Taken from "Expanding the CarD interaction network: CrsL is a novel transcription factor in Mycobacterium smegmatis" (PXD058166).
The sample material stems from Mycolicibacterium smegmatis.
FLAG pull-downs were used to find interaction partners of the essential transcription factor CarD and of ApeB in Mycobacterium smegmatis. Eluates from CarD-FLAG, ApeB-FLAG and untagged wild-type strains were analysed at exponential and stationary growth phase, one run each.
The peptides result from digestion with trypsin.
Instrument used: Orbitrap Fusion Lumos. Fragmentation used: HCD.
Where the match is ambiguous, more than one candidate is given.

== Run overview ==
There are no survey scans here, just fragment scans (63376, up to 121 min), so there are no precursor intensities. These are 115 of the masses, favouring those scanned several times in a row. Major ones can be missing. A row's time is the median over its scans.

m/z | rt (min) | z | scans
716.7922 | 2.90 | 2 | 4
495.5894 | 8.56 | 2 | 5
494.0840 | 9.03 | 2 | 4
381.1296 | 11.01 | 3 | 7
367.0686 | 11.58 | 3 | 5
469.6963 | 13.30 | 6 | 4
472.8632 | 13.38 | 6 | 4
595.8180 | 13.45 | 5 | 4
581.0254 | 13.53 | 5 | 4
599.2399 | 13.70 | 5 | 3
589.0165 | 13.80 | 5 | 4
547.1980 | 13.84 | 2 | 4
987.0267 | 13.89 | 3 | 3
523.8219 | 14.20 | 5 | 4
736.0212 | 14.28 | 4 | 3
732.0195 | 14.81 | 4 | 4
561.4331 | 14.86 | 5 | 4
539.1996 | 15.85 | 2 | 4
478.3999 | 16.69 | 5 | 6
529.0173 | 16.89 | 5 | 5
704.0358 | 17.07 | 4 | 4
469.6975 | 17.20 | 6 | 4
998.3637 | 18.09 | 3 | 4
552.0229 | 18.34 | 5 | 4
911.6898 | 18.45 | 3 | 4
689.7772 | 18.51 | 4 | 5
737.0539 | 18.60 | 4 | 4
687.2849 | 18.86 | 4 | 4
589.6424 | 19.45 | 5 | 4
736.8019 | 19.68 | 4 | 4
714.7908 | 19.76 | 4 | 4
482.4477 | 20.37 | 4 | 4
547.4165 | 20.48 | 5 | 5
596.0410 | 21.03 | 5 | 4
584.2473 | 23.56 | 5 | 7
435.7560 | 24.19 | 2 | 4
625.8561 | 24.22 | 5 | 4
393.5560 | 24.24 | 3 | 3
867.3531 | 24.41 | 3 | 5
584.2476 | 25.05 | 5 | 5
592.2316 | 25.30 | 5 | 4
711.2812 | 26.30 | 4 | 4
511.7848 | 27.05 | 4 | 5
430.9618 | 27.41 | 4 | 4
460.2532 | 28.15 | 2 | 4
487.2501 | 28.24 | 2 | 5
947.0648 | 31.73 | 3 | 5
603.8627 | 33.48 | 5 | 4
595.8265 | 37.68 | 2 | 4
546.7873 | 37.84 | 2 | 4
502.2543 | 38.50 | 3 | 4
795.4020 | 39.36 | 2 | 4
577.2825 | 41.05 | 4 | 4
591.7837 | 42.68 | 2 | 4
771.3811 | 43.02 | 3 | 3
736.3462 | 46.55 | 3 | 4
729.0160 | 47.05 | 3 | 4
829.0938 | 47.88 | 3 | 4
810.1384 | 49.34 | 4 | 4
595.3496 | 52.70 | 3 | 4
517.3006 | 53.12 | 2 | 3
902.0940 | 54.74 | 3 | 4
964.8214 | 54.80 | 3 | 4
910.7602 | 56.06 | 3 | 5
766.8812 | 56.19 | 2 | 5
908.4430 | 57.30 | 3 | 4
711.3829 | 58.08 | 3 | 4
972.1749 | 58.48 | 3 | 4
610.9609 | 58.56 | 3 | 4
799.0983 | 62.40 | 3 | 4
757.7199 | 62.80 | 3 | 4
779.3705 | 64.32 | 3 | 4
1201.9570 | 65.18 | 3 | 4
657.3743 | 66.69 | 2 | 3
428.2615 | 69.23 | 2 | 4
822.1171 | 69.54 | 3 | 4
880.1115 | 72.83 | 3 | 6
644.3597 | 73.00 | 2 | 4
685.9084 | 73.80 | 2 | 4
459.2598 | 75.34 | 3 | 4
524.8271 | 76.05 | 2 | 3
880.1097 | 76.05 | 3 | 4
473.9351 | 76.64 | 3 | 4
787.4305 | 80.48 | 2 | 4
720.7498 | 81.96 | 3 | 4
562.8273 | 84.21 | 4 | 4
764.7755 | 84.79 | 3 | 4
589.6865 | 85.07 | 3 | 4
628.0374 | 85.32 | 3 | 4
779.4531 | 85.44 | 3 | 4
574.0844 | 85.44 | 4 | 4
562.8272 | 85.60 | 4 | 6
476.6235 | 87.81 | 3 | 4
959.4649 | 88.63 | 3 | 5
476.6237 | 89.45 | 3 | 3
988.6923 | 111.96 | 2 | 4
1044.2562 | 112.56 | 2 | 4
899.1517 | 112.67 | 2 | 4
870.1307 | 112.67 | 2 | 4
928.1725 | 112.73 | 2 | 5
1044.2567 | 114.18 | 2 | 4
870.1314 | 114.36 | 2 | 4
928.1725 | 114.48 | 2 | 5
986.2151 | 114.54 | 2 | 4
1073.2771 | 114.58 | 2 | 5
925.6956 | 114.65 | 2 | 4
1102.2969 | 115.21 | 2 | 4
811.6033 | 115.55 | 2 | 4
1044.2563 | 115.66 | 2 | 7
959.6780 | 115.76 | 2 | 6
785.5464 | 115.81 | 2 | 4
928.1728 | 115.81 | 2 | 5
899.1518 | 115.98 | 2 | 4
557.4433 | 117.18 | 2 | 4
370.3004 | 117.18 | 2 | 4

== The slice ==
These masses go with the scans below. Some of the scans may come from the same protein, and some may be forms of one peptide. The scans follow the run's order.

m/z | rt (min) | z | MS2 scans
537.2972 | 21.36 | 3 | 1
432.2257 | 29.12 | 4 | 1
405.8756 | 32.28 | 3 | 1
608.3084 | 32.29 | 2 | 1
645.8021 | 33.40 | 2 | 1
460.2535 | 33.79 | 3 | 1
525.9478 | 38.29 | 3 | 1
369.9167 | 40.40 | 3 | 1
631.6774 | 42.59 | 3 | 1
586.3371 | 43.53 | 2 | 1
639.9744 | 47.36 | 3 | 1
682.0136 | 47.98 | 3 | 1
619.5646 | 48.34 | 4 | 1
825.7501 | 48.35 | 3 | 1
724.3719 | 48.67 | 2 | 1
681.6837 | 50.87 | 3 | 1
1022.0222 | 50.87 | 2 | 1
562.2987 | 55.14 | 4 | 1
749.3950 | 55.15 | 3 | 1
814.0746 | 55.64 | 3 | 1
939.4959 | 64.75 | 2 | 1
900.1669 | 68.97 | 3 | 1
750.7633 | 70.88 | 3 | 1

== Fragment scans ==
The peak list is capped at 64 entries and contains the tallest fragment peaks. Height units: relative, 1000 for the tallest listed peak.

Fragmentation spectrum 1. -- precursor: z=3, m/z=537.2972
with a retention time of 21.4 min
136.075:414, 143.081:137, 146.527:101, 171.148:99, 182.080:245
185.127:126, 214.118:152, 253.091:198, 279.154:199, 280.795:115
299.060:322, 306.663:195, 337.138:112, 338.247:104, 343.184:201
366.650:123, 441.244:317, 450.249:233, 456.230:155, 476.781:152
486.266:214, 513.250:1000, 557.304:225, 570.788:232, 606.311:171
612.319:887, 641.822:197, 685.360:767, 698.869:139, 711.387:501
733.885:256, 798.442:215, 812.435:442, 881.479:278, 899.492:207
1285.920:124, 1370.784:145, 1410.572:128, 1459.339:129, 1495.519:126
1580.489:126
Fragment assignments:
  456.230 y4
  513.250 y5
  612.319 y6
  306.663 y6++
  711.387 y7
  812.435 y8
  486.266 b4
  557.304 b5
  279.154 b5++
  685.360 b6
  343.184 b6++
  798.442 b7
  899.492 b8
  450.249 b8++
  881.479 b8-H2O
  441.244 b8-H2O++
  185.127 int(IA)
Rank 1: RSEIAQLTVVGSHGR (very high, 99%)
Protein: UspA domain protein (MSMEI_3854, I7G3Z3)

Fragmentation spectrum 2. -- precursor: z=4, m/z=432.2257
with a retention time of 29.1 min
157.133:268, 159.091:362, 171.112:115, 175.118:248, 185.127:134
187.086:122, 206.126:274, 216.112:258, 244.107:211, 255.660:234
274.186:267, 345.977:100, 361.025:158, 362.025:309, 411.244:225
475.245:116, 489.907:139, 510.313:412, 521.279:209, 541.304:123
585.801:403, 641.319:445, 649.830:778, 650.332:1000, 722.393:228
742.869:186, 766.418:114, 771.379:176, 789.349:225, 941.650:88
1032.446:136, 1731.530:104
Fragment assignments:
  175.118 y1
  274.186 y2
  411.244 y3
  206.126 y3++
  510.313 y4
  255.660 y4++
  722.393 y6
  521.279 y8++
  585.801 y9++
  649.830 y10++
  742.869 y11++
  771.379 y12++
  185.127 b2
  641.319 y10-NH3++
  157.133 a2
  216.112 int(GW-CO)
  244.107 int(GW)
  159.091 immonium W
  650.332 y10++ M+1
Rank 1: LAGWQERYPDVHVR (very high, 99%)
Protein: UspA domain protein (MSMEI_3854, I7G3Z3)

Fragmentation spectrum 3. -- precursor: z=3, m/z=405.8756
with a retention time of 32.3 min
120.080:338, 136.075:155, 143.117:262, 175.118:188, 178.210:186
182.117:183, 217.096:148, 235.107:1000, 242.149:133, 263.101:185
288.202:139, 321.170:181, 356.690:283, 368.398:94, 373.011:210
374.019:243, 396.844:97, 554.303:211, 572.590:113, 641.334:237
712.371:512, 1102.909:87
Fragment assignments:
  175.118 y1
  288.202 y2
  554.303 y4
  641.334 y5
  321.170 y5++
  712.371 y6
  356.690 y6++
  263.101 b2
  235.107 a2
  242.149 int(AAV)
  120.080 immonium F
Rank 1: DFAAVASHELR (very high, 99%)
Protein: histidine kinase (MSMEG_2793, A0QW36)

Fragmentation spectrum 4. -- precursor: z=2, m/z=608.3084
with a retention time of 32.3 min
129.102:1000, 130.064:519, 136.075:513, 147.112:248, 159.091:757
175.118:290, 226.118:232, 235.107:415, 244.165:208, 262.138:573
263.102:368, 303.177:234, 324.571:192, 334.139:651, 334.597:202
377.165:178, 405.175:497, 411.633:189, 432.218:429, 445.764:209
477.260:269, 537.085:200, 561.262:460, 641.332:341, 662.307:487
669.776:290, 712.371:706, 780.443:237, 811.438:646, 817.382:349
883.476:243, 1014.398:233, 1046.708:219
Same neutral mass as scan 3, at another charge and at about the same time. Recurring here: that scan's b2, y1, y5 and y6.
Fragment assignments:
  175.118 y1
  641.332 y5
  712.371 y6
  811.438 y7
  477.260 y9++
  263.102 b2
  334.139 b3
  405.175 b4
  662.307 b7
  235.107 a2
Rank 1: DFAAVASHELR (very high, 99%)
Protein: histidine kinase (MSMEG_2793, A0QW36)

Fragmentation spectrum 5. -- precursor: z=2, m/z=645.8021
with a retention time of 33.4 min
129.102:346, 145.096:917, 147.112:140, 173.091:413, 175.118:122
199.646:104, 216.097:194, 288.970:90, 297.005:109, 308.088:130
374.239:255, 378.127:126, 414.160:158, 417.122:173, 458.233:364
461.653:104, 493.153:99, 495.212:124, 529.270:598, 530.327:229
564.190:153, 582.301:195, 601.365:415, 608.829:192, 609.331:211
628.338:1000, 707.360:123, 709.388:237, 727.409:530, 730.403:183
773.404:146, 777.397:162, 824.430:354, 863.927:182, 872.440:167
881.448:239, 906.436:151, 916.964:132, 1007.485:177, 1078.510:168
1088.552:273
Fragment assignments:
  175.118 y1
  458.233 y4
  529.270 y5
  628.338 y6
  727.409 y7
  417.122 b4
  564.190 b5
  709.388 y7-H2O
  378.127 int(DDF)
  493.153 int(DDDF)
Rank 1: ADDDFVVAPGER (very high, 99%)
Protein: Pyrimidine permease RutG (MSMEG_0810, A0QQM7)
Probable second peptide in the scan: TANTESIKSAAEEAGVNLK (3+), giving y1 147.112, b2 173.091, y3 374.239, y5 530.327, y6 601.365, y7 730.403, y11 1088.552

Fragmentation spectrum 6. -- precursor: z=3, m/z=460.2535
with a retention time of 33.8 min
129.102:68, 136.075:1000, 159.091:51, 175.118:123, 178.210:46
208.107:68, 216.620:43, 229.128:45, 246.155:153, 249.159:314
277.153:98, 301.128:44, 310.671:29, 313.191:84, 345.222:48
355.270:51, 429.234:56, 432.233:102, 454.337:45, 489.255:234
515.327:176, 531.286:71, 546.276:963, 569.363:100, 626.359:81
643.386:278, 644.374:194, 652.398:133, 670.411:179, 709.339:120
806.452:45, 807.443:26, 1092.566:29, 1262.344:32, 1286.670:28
Fragment assignments:
  175.118 y1
  246.155 y2
  432.233 y3
  216.620 y3++
  489.255 y4
  546.276 y5
  709.339 y6
  355.270 b3
  454.337 b4
  569.363 b5
  670.411 b6
  229.128 y2-NH3
  208.107 y3-NH3++
  652.398 b6-H2O
  301.128 int(GGW)
  429.234 int(IVDT)
  136.075 immonium Y
  159.091 immonium W
Rank 1: KIIVDTYGGWAR (very high, 99%)
Protein: S-adenosylmethionine synthase (metK, A0QWT3)

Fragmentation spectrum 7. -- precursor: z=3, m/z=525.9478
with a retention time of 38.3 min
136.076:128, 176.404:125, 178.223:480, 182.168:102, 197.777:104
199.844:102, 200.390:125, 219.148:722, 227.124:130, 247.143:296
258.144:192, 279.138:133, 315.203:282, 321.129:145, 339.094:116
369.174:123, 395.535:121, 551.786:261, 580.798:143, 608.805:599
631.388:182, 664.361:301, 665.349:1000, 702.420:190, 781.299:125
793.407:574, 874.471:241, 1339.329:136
Fragment assignments:
  631.388 y6
  702.420 y7
  874.471 y9
  551.786 y11++
  608.805 y13++
  665.349 y14++
  247.143 b2
  219.148 a2
Rank 1: FVLGGPMGDAGLTGRK (high, 90%)
Protein: S-adenosylmethionine synthase (metK, A0QWT3)

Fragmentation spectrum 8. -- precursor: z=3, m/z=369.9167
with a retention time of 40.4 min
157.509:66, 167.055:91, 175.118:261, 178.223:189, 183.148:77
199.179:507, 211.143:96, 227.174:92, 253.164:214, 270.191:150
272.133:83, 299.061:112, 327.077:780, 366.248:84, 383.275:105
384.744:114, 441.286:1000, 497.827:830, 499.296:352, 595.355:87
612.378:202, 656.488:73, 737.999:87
Fragment assignments:
  175.118 y1
  499.296 y4
  612.378 y5
  384.744 y6++
  441.286 y7++
  497.827 y8++
  227.174 b2
  272.133 y2-NH3
  595.355 y5-NH3
  199.179 a2
  183.148 int(LP-CO)
  211.143 int(LP)
  270.191 int(LR)
  383.275 int(LLR)
Rank 1: LLLRLPINR (very high, 98%)
Protein: histidine kinase (MSMEG_2793, A0QW36)

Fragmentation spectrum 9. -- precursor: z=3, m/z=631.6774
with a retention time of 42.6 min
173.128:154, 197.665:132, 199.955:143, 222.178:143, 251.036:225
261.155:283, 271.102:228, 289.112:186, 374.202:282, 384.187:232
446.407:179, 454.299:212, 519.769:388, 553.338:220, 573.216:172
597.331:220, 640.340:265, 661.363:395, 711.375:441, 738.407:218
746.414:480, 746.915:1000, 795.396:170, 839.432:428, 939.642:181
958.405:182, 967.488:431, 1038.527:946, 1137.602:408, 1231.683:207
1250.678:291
Fragment assignments:
  261.155 y3
  640.340 y6
  711.375 y7
  839.432 y8
  967.488 y9
  1038.527 y10
  519.769 y10++
  1137.602 y11
  1250.678 y12
  661.363 y13++
  746.414 y15++
  289.112 b4
  271.102 b4-H2O
  384.187 b5-H2O
  738.407 b9-H2O
Rank 1: SGSGLGLALVAQQAELHGGK (very high, 99%)
Protein: histidine kinase (MSMEG_2793, A0QW36)

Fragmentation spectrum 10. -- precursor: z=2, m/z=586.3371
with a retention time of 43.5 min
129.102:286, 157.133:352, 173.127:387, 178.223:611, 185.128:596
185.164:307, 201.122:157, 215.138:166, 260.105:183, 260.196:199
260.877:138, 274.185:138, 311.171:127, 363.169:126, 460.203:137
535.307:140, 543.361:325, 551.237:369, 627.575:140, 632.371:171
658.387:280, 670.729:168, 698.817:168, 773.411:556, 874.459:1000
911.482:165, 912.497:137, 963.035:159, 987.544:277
Fragment assignments:
  274.185 y2
  543.361 y5
  658.387 y6
  773.411 y7
  874.459 y8
  987.544 y9
  185.128 b2
  157.133 a2
  215.138 int(IT)
Rank 1: LAITDDGLVVR (very high, 99%)
Protein: Low molecular weight protein antigen 6 PH domain-containing protein (MSMEG_0025, A0QNF7)

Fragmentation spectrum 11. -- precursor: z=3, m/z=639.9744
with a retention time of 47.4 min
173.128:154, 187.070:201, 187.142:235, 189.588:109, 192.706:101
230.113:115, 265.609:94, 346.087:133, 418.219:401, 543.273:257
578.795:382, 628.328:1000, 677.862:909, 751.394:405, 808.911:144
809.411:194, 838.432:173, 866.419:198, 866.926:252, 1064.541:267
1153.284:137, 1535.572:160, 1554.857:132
Fragment assignments:
  418.219 y3
  543.273 y9++
  578.795 y10++
  628.328 y11++
  677.862 y12++
  751.394 y13++
  808.911 y14++
  866.419 y15++
  187.070 b2
  346.087 int(DDD)
  809.411 y14++ M+1
  866.926 y15++ M+1
Rank 1: ADDDFVVAPGERLDWGR (very high, 99%)
Protein: Pyrimidine permease RutG (MSMEG_0810, A0QQM7)

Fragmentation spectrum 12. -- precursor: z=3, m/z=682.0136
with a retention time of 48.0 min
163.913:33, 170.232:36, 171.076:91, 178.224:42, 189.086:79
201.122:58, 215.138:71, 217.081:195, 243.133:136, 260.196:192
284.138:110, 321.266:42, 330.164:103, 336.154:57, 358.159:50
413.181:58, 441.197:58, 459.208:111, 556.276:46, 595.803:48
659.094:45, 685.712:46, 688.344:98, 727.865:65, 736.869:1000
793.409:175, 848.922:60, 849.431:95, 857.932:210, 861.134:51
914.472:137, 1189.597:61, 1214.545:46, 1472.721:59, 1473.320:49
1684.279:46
Fragment assignments:
  260.196 y2
  1189.597 y10
  688.344 y11++
  1472.721 y12
  736.869 y12++
  793.409 y13++
  857.932 y14++
  914.472 y15++
  217.081 b2
  330.164 b3
  459.208 b4
  727.865 y12-H2O++
  848.922 y14-H2O++
  441.197 b4-H2O
  189.086 a2
  215.138 int(IE-CO)
  243.133 int(IE)
  284.138 int(PW)
  358.159 int(DIE)
  413.181 int(PWE)
  849.431 y14-H2O++ M+1
Rank 1: TDIELPWEQTNKVDDLK (high, 90%)
Protein: S-adenosylmethionine synthase (metK, A0QWT3)

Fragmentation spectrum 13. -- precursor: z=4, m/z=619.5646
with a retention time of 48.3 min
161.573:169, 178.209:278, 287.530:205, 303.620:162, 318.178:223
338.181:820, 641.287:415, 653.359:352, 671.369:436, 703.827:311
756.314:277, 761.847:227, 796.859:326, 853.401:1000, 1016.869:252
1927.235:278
Fragment assignments:
  338.181 y2
  641.287 y5
  756.314 y6
  703.827 y12++
  796.859 y14++
  853.401 y15++
  671.369 b6
  653.359 b6-H2O
Rank 1: EKVVNTVLADLGHETLDTSDYR (high, 90%)
Protein: S-adenosylmethionine synthase (metK, A0QWT3)

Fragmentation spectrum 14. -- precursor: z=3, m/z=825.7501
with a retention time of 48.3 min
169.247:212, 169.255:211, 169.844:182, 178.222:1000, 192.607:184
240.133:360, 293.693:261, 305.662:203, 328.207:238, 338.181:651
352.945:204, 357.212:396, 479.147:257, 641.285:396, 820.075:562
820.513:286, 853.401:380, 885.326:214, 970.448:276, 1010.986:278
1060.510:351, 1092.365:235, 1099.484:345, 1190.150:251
The same neutral mass as scan 13, at another charge and at about the same time. Shared peaks include that scan's y2, y5 and y15++.
Fragment assignments:
  338.181 y2
  641.285 y5
  970.448 y8
  1099.484 y9
  853.401 y15++
  357.212 b3
  240.133 b2-H2O
  820.075 precursor-NH3+++
Rank 1: EKVVNTVLADLGHETLDTSDYR (high, 90%)
Protein: S-adenosylmethionine synthase (metK, A0QWT3)

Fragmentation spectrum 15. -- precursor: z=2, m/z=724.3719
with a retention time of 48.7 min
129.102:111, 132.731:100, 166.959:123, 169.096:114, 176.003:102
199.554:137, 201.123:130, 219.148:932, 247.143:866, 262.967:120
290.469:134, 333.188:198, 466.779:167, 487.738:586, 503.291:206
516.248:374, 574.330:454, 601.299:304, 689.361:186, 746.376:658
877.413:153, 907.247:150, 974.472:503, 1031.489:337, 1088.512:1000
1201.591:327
Against scan 7, this peptide measures about 128.09 Da lighter. The peaks in common include that scan's b2. Moved by the same mass, divided by the ion's charge: that scan's y6 to 503.291 (y5 here), y7 to 574.330 (y6 here), y9 to 746.376 (y8 here), y11++ to 487.738 (y10++ here), y14++ to 601.299 (y13++ here).
Fragment assignments:
  333.188 y3
  503.291 y5
  574.330 y6
  689.361 y7
  746.376 y8
  877.413 y9
  974.472 y10
  487.738 y10++
  1031.489 y11
  516.248 y11++
  1088.512 y12
  1201.591 y13
  601.299 y13++
  247.143 b2
  219.148 a2
Rank 1: FVLGGPMGDAGLTGR (very high, 99%)
Protein: S-adenosylmethionine synthase (metK, A0QWT3)

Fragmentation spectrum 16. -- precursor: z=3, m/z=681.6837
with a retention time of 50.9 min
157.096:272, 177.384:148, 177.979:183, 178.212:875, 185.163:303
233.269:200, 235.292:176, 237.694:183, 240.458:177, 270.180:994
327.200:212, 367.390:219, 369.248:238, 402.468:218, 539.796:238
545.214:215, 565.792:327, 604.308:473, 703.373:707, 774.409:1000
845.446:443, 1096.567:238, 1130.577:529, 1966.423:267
Fragment assignments:
  604.308 y5
  703.373 y6
  774.409 y7
  845.446 y8
  1130.577 y11
  565.792 y11++
  157.096 b2
  270.180 b3
  369.248 b4
Rank 1: GVLVGVDGSEPSTAAVEWAAK (high, 90%)
Protein: UspA domain protein (MSMEI_3854, I7G3Z3)

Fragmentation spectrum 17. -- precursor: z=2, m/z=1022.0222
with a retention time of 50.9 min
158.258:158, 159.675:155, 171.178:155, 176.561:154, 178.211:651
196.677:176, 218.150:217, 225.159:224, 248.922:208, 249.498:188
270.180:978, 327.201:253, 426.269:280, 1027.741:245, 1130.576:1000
Fragment assignments:
  218.150 y2
  1130.576 y11
  270.180 b3
  426.269 b5
Rank 1: GVLVGVDGSEPSTAAVEWAAK (low, 60%)
Protein: UspA domain protein (MSMEI_3854, I7G3Z3), if the peptide is right

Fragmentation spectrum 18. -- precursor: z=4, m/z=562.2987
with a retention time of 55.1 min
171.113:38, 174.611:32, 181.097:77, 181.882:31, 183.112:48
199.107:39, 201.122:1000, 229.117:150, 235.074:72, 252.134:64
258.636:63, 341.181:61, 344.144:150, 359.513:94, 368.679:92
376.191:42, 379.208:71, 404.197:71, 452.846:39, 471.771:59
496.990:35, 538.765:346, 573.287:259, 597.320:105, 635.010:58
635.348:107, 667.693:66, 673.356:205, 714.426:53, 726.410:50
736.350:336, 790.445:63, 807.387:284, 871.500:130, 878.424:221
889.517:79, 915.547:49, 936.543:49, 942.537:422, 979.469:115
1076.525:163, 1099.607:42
Fragment assignments:
  379.208 y3
  258.636 y4++
  573.287 y5
  736.350 y6
  368.679 y6++
  807.387 y7
  404.197 y7++
  878.424 y8
  979.469 y9
  1076.525 y10
  538.765 y10++
  359.513 y10+++
  597.320 y16+++
  635.010 y17+++
  673.356 y18+++
  229.117 b2
  344.144 b3
  726.410 b6
  936.543 b8
  1099.607 b9
  201.122 a2
  171.113 int(PT-CO)
  181.097 int(PT-H2O)
  199.107 int(PT)
  341.181 int(APTA)
  635.348 y17+++ M+1
Rank 1: DLDLLRPIYAPTAAYGHFGR (very high, 99%)
Protein: S-adenosylmethionine synthase (metK, A0QWT3)

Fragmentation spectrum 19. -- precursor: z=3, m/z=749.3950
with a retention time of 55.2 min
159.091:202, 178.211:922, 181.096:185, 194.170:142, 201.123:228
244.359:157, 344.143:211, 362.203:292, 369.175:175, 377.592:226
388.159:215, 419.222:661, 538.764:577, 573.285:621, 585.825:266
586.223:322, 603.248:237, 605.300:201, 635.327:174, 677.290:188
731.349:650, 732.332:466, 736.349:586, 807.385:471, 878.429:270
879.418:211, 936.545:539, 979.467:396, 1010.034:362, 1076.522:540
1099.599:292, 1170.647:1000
Same neutral mass as scan 18, in a different charge state and at about the same time. Recurring here: that scan's b9, y5, y6, y7, y8, y9, y10 and y10++.
Fragment assignments:
  573.285 y5
  736.349 y6
  807.385 y7
  878.429 y8
  979.467 y9
  1076.522 y10
  538.764 y10++
  344.143 b3
  936.545 b8
  1099.599 b9
  1170.647 b10
  585.825 b10++
  201.123 a2
Rank 1: DLDLLRPIYAPTAAYGHFGR (high, 90%)
Protein: S-adenosylmethionine synthase (metK, A0QWT3)

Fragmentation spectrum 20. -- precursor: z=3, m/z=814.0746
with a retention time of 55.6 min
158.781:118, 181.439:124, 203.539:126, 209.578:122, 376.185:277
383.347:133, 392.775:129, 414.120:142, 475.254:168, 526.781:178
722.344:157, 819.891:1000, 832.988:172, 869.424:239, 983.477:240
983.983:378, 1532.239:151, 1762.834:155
Fragment assignments:
  526.781 y10++
  819.891 y16++
  869.424 y17++
  983.477 y19++
  376.185 b3
  475.254 b4
  983.983 y19++ M+1
Rank 1: [Acetyl]-SVFVDIVPGSETDSPRPAAPSNR (low, 60%)
Protein: Taurine transport system permease protein TauC (MSMEG_0113, A0QNP1), if the peptide is right

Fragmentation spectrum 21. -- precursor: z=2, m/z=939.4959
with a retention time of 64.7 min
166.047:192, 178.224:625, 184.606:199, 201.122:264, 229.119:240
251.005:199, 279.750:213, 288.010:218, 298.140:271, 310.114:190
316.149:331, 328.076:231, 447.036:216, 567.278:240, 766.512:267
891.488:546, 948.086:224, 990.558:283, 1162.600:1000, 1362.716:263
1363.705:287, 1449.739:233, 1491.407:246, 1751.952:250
Fragment assignments:
  891.488 y8
  990.558 y9
  1162.600 y11
  1362.716 y13
  1449.739 y14
  229.119 b2
  316.149 b3
  298.140 b3-H2O
  201.122 a2
Rank 1: LDSLSSLGDVSTLLNSTR (high, 90%)
Protein: histidine kinase (MSMEG_2793, A0QW36)

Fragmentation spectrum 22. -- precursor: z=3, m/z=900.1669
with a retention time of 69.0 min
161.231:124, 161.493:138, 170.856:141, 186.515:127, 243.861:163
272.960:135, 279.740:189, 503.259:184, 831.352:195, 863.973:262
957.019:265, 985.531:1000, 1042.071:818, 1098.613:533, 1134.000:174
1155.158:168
Fragment assignments:
  863.973 y17++
  957.019 y19++
  985.531 y20++
  1042.071 y21++
  1098.613 y22++
  1155.158 y23++
  503.259 b6
Rank 1: GGFAGLLLGSVSTSVAEAAERPVVVVRG (low, 60%)
Protein: UspA domain protein (MSMEI_3854, I7G3Z3), if the peptide is right

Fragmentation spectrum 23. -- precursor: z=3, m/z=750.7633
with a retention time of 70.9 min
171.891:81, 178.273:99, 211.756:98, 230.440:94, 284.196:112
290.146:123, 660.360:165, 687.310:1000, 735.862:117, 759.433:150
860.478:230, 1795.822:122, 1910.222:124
Fragment assignments:
  660.360 y6
  759.433 y7
  860.478 y8
  284.196 b3
Rank 1: LGLLPQTSIAPEGITVADLVSR (low, 60%)
Protein: Ferric enterobactin transport ATP-binding protein FepC (MSMEG_0015, A0QNE6), if the peptide is right

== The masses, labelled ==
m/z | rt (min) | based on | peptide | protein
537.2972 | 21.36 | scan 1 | RSEIAQLTVVGSHGR | UspA domain protein (I7G3Z3)
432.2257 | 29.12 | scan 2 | LAGWQERYPDVHVR | UspA domain protein (I7G3Z3)
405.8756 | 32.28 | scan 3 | DFAAVASHELR | histidine kinase (A0QW36)
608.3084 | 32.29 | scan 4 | DFAAVASHELR | histidine kinase (A0QW36)
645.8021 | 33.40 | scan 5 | ADDDFVVAPGER | Pyrimidine permease RutG (A0QQM7)
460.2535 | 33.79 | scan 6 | KIIVDTYGGWAR | metK
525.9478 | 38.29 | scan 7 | FVLGGPMGDAGLTGRK | metK
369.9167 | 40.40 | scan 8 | LLLRLPINR | histidine kinase (A0QW36)
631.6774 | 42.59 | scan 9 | SGSGLGLALVAQQAELHGGK | histidine kinase (A0QW36)
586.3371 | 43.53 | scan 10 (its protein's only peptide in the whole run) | LAITDDGLVVR | Low molecular weight protein antigen 6 PH domain-containing protein (A0QNF7) (rests on one peptide)
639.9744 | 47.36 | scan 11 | ADDDFVVAPGERLDWGR | Pyrimidine permease RutG (A0QQM7)
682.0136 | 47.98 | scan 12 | TDIELPWEQTNKVDDLK | metK
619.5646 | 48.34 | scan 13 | EKVVNTVLADLGHETLDTSDYR | metK
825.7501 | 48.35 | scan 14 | EKVVNTVLADLGHETLDTSDYR | metK
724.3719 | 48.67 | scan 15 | FVLGGPMGDAGLTGR | metK
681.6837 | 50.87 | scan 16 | GVLVGVDGSEPSTAAVEWAAK | UspA domain protein (I7G3Z3)
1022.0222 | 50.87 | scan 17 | GVLVGVDGSEPSTAAVEWAAK (uncertain) | UspA domain protein (I7G3Z3), if the peptide is right
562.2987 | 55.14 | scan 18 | DLDLLRPIYAPTAAYGHFGR | metK
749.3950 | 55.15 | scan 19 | DLDLLRPIYAPTAAYGHFGR | metK
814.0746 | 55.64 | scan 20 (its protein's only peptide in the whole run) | [Acetyl]-SVFVDIVPGSETDSPRPAAPSNR (uncertain) | Taurine transport system permease protein TauC (A0QNP1), if the peptide is right (rests on one peptide)
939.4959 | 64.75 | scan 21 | LDSLSSLGDVSTLLNSTR | histidine kinase (A0QW36)
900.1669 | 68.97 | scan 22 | GGFAGLLLGSVSTSVAEAAERPVVVVRG (uncertain) | UspA domain protein (I7G3Z3), if the peptide is right
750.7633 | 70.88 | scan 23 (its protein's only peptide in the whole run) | LGLLPQTSIAPEGITVADLVSR (uncertain) | Ferric enterobactin transport ATP-binding protein FepC (A0QNE6), if the peptide is right (rests on one peptide)

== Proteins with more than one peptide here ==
- Scans 1, 2 and 16: 3 peptides of UspA domain protein (MSMEI_3854, I7G3Z3). These scans cover residues 9-29, 226-239 and 254-268 of its 296 residues. Scans 17 and 22 may belong here too.
- Scans 3, 4, 8, 9 and 21: 4 peptides of histidine kinase (MSMEG_2793, A0QW36). These scans cover residues 62-79, 244-254, 417-436 and 449-457 of its 465 residues.
- Scans 5 and 11: 2 peptides of Pyrimidine permease RutG (MSMEG_0810, A0QQM7). These scans cover residues 13-29 of its 431 residues.
- Scans 6, 7, 12, 13, 14, 15, 18 and 19: 6 peptides of S-adenosylmethionine synthase (metK, A0QWT3). These scans cover residues 217-238, 247-273 and 360-396 of its 399 residues.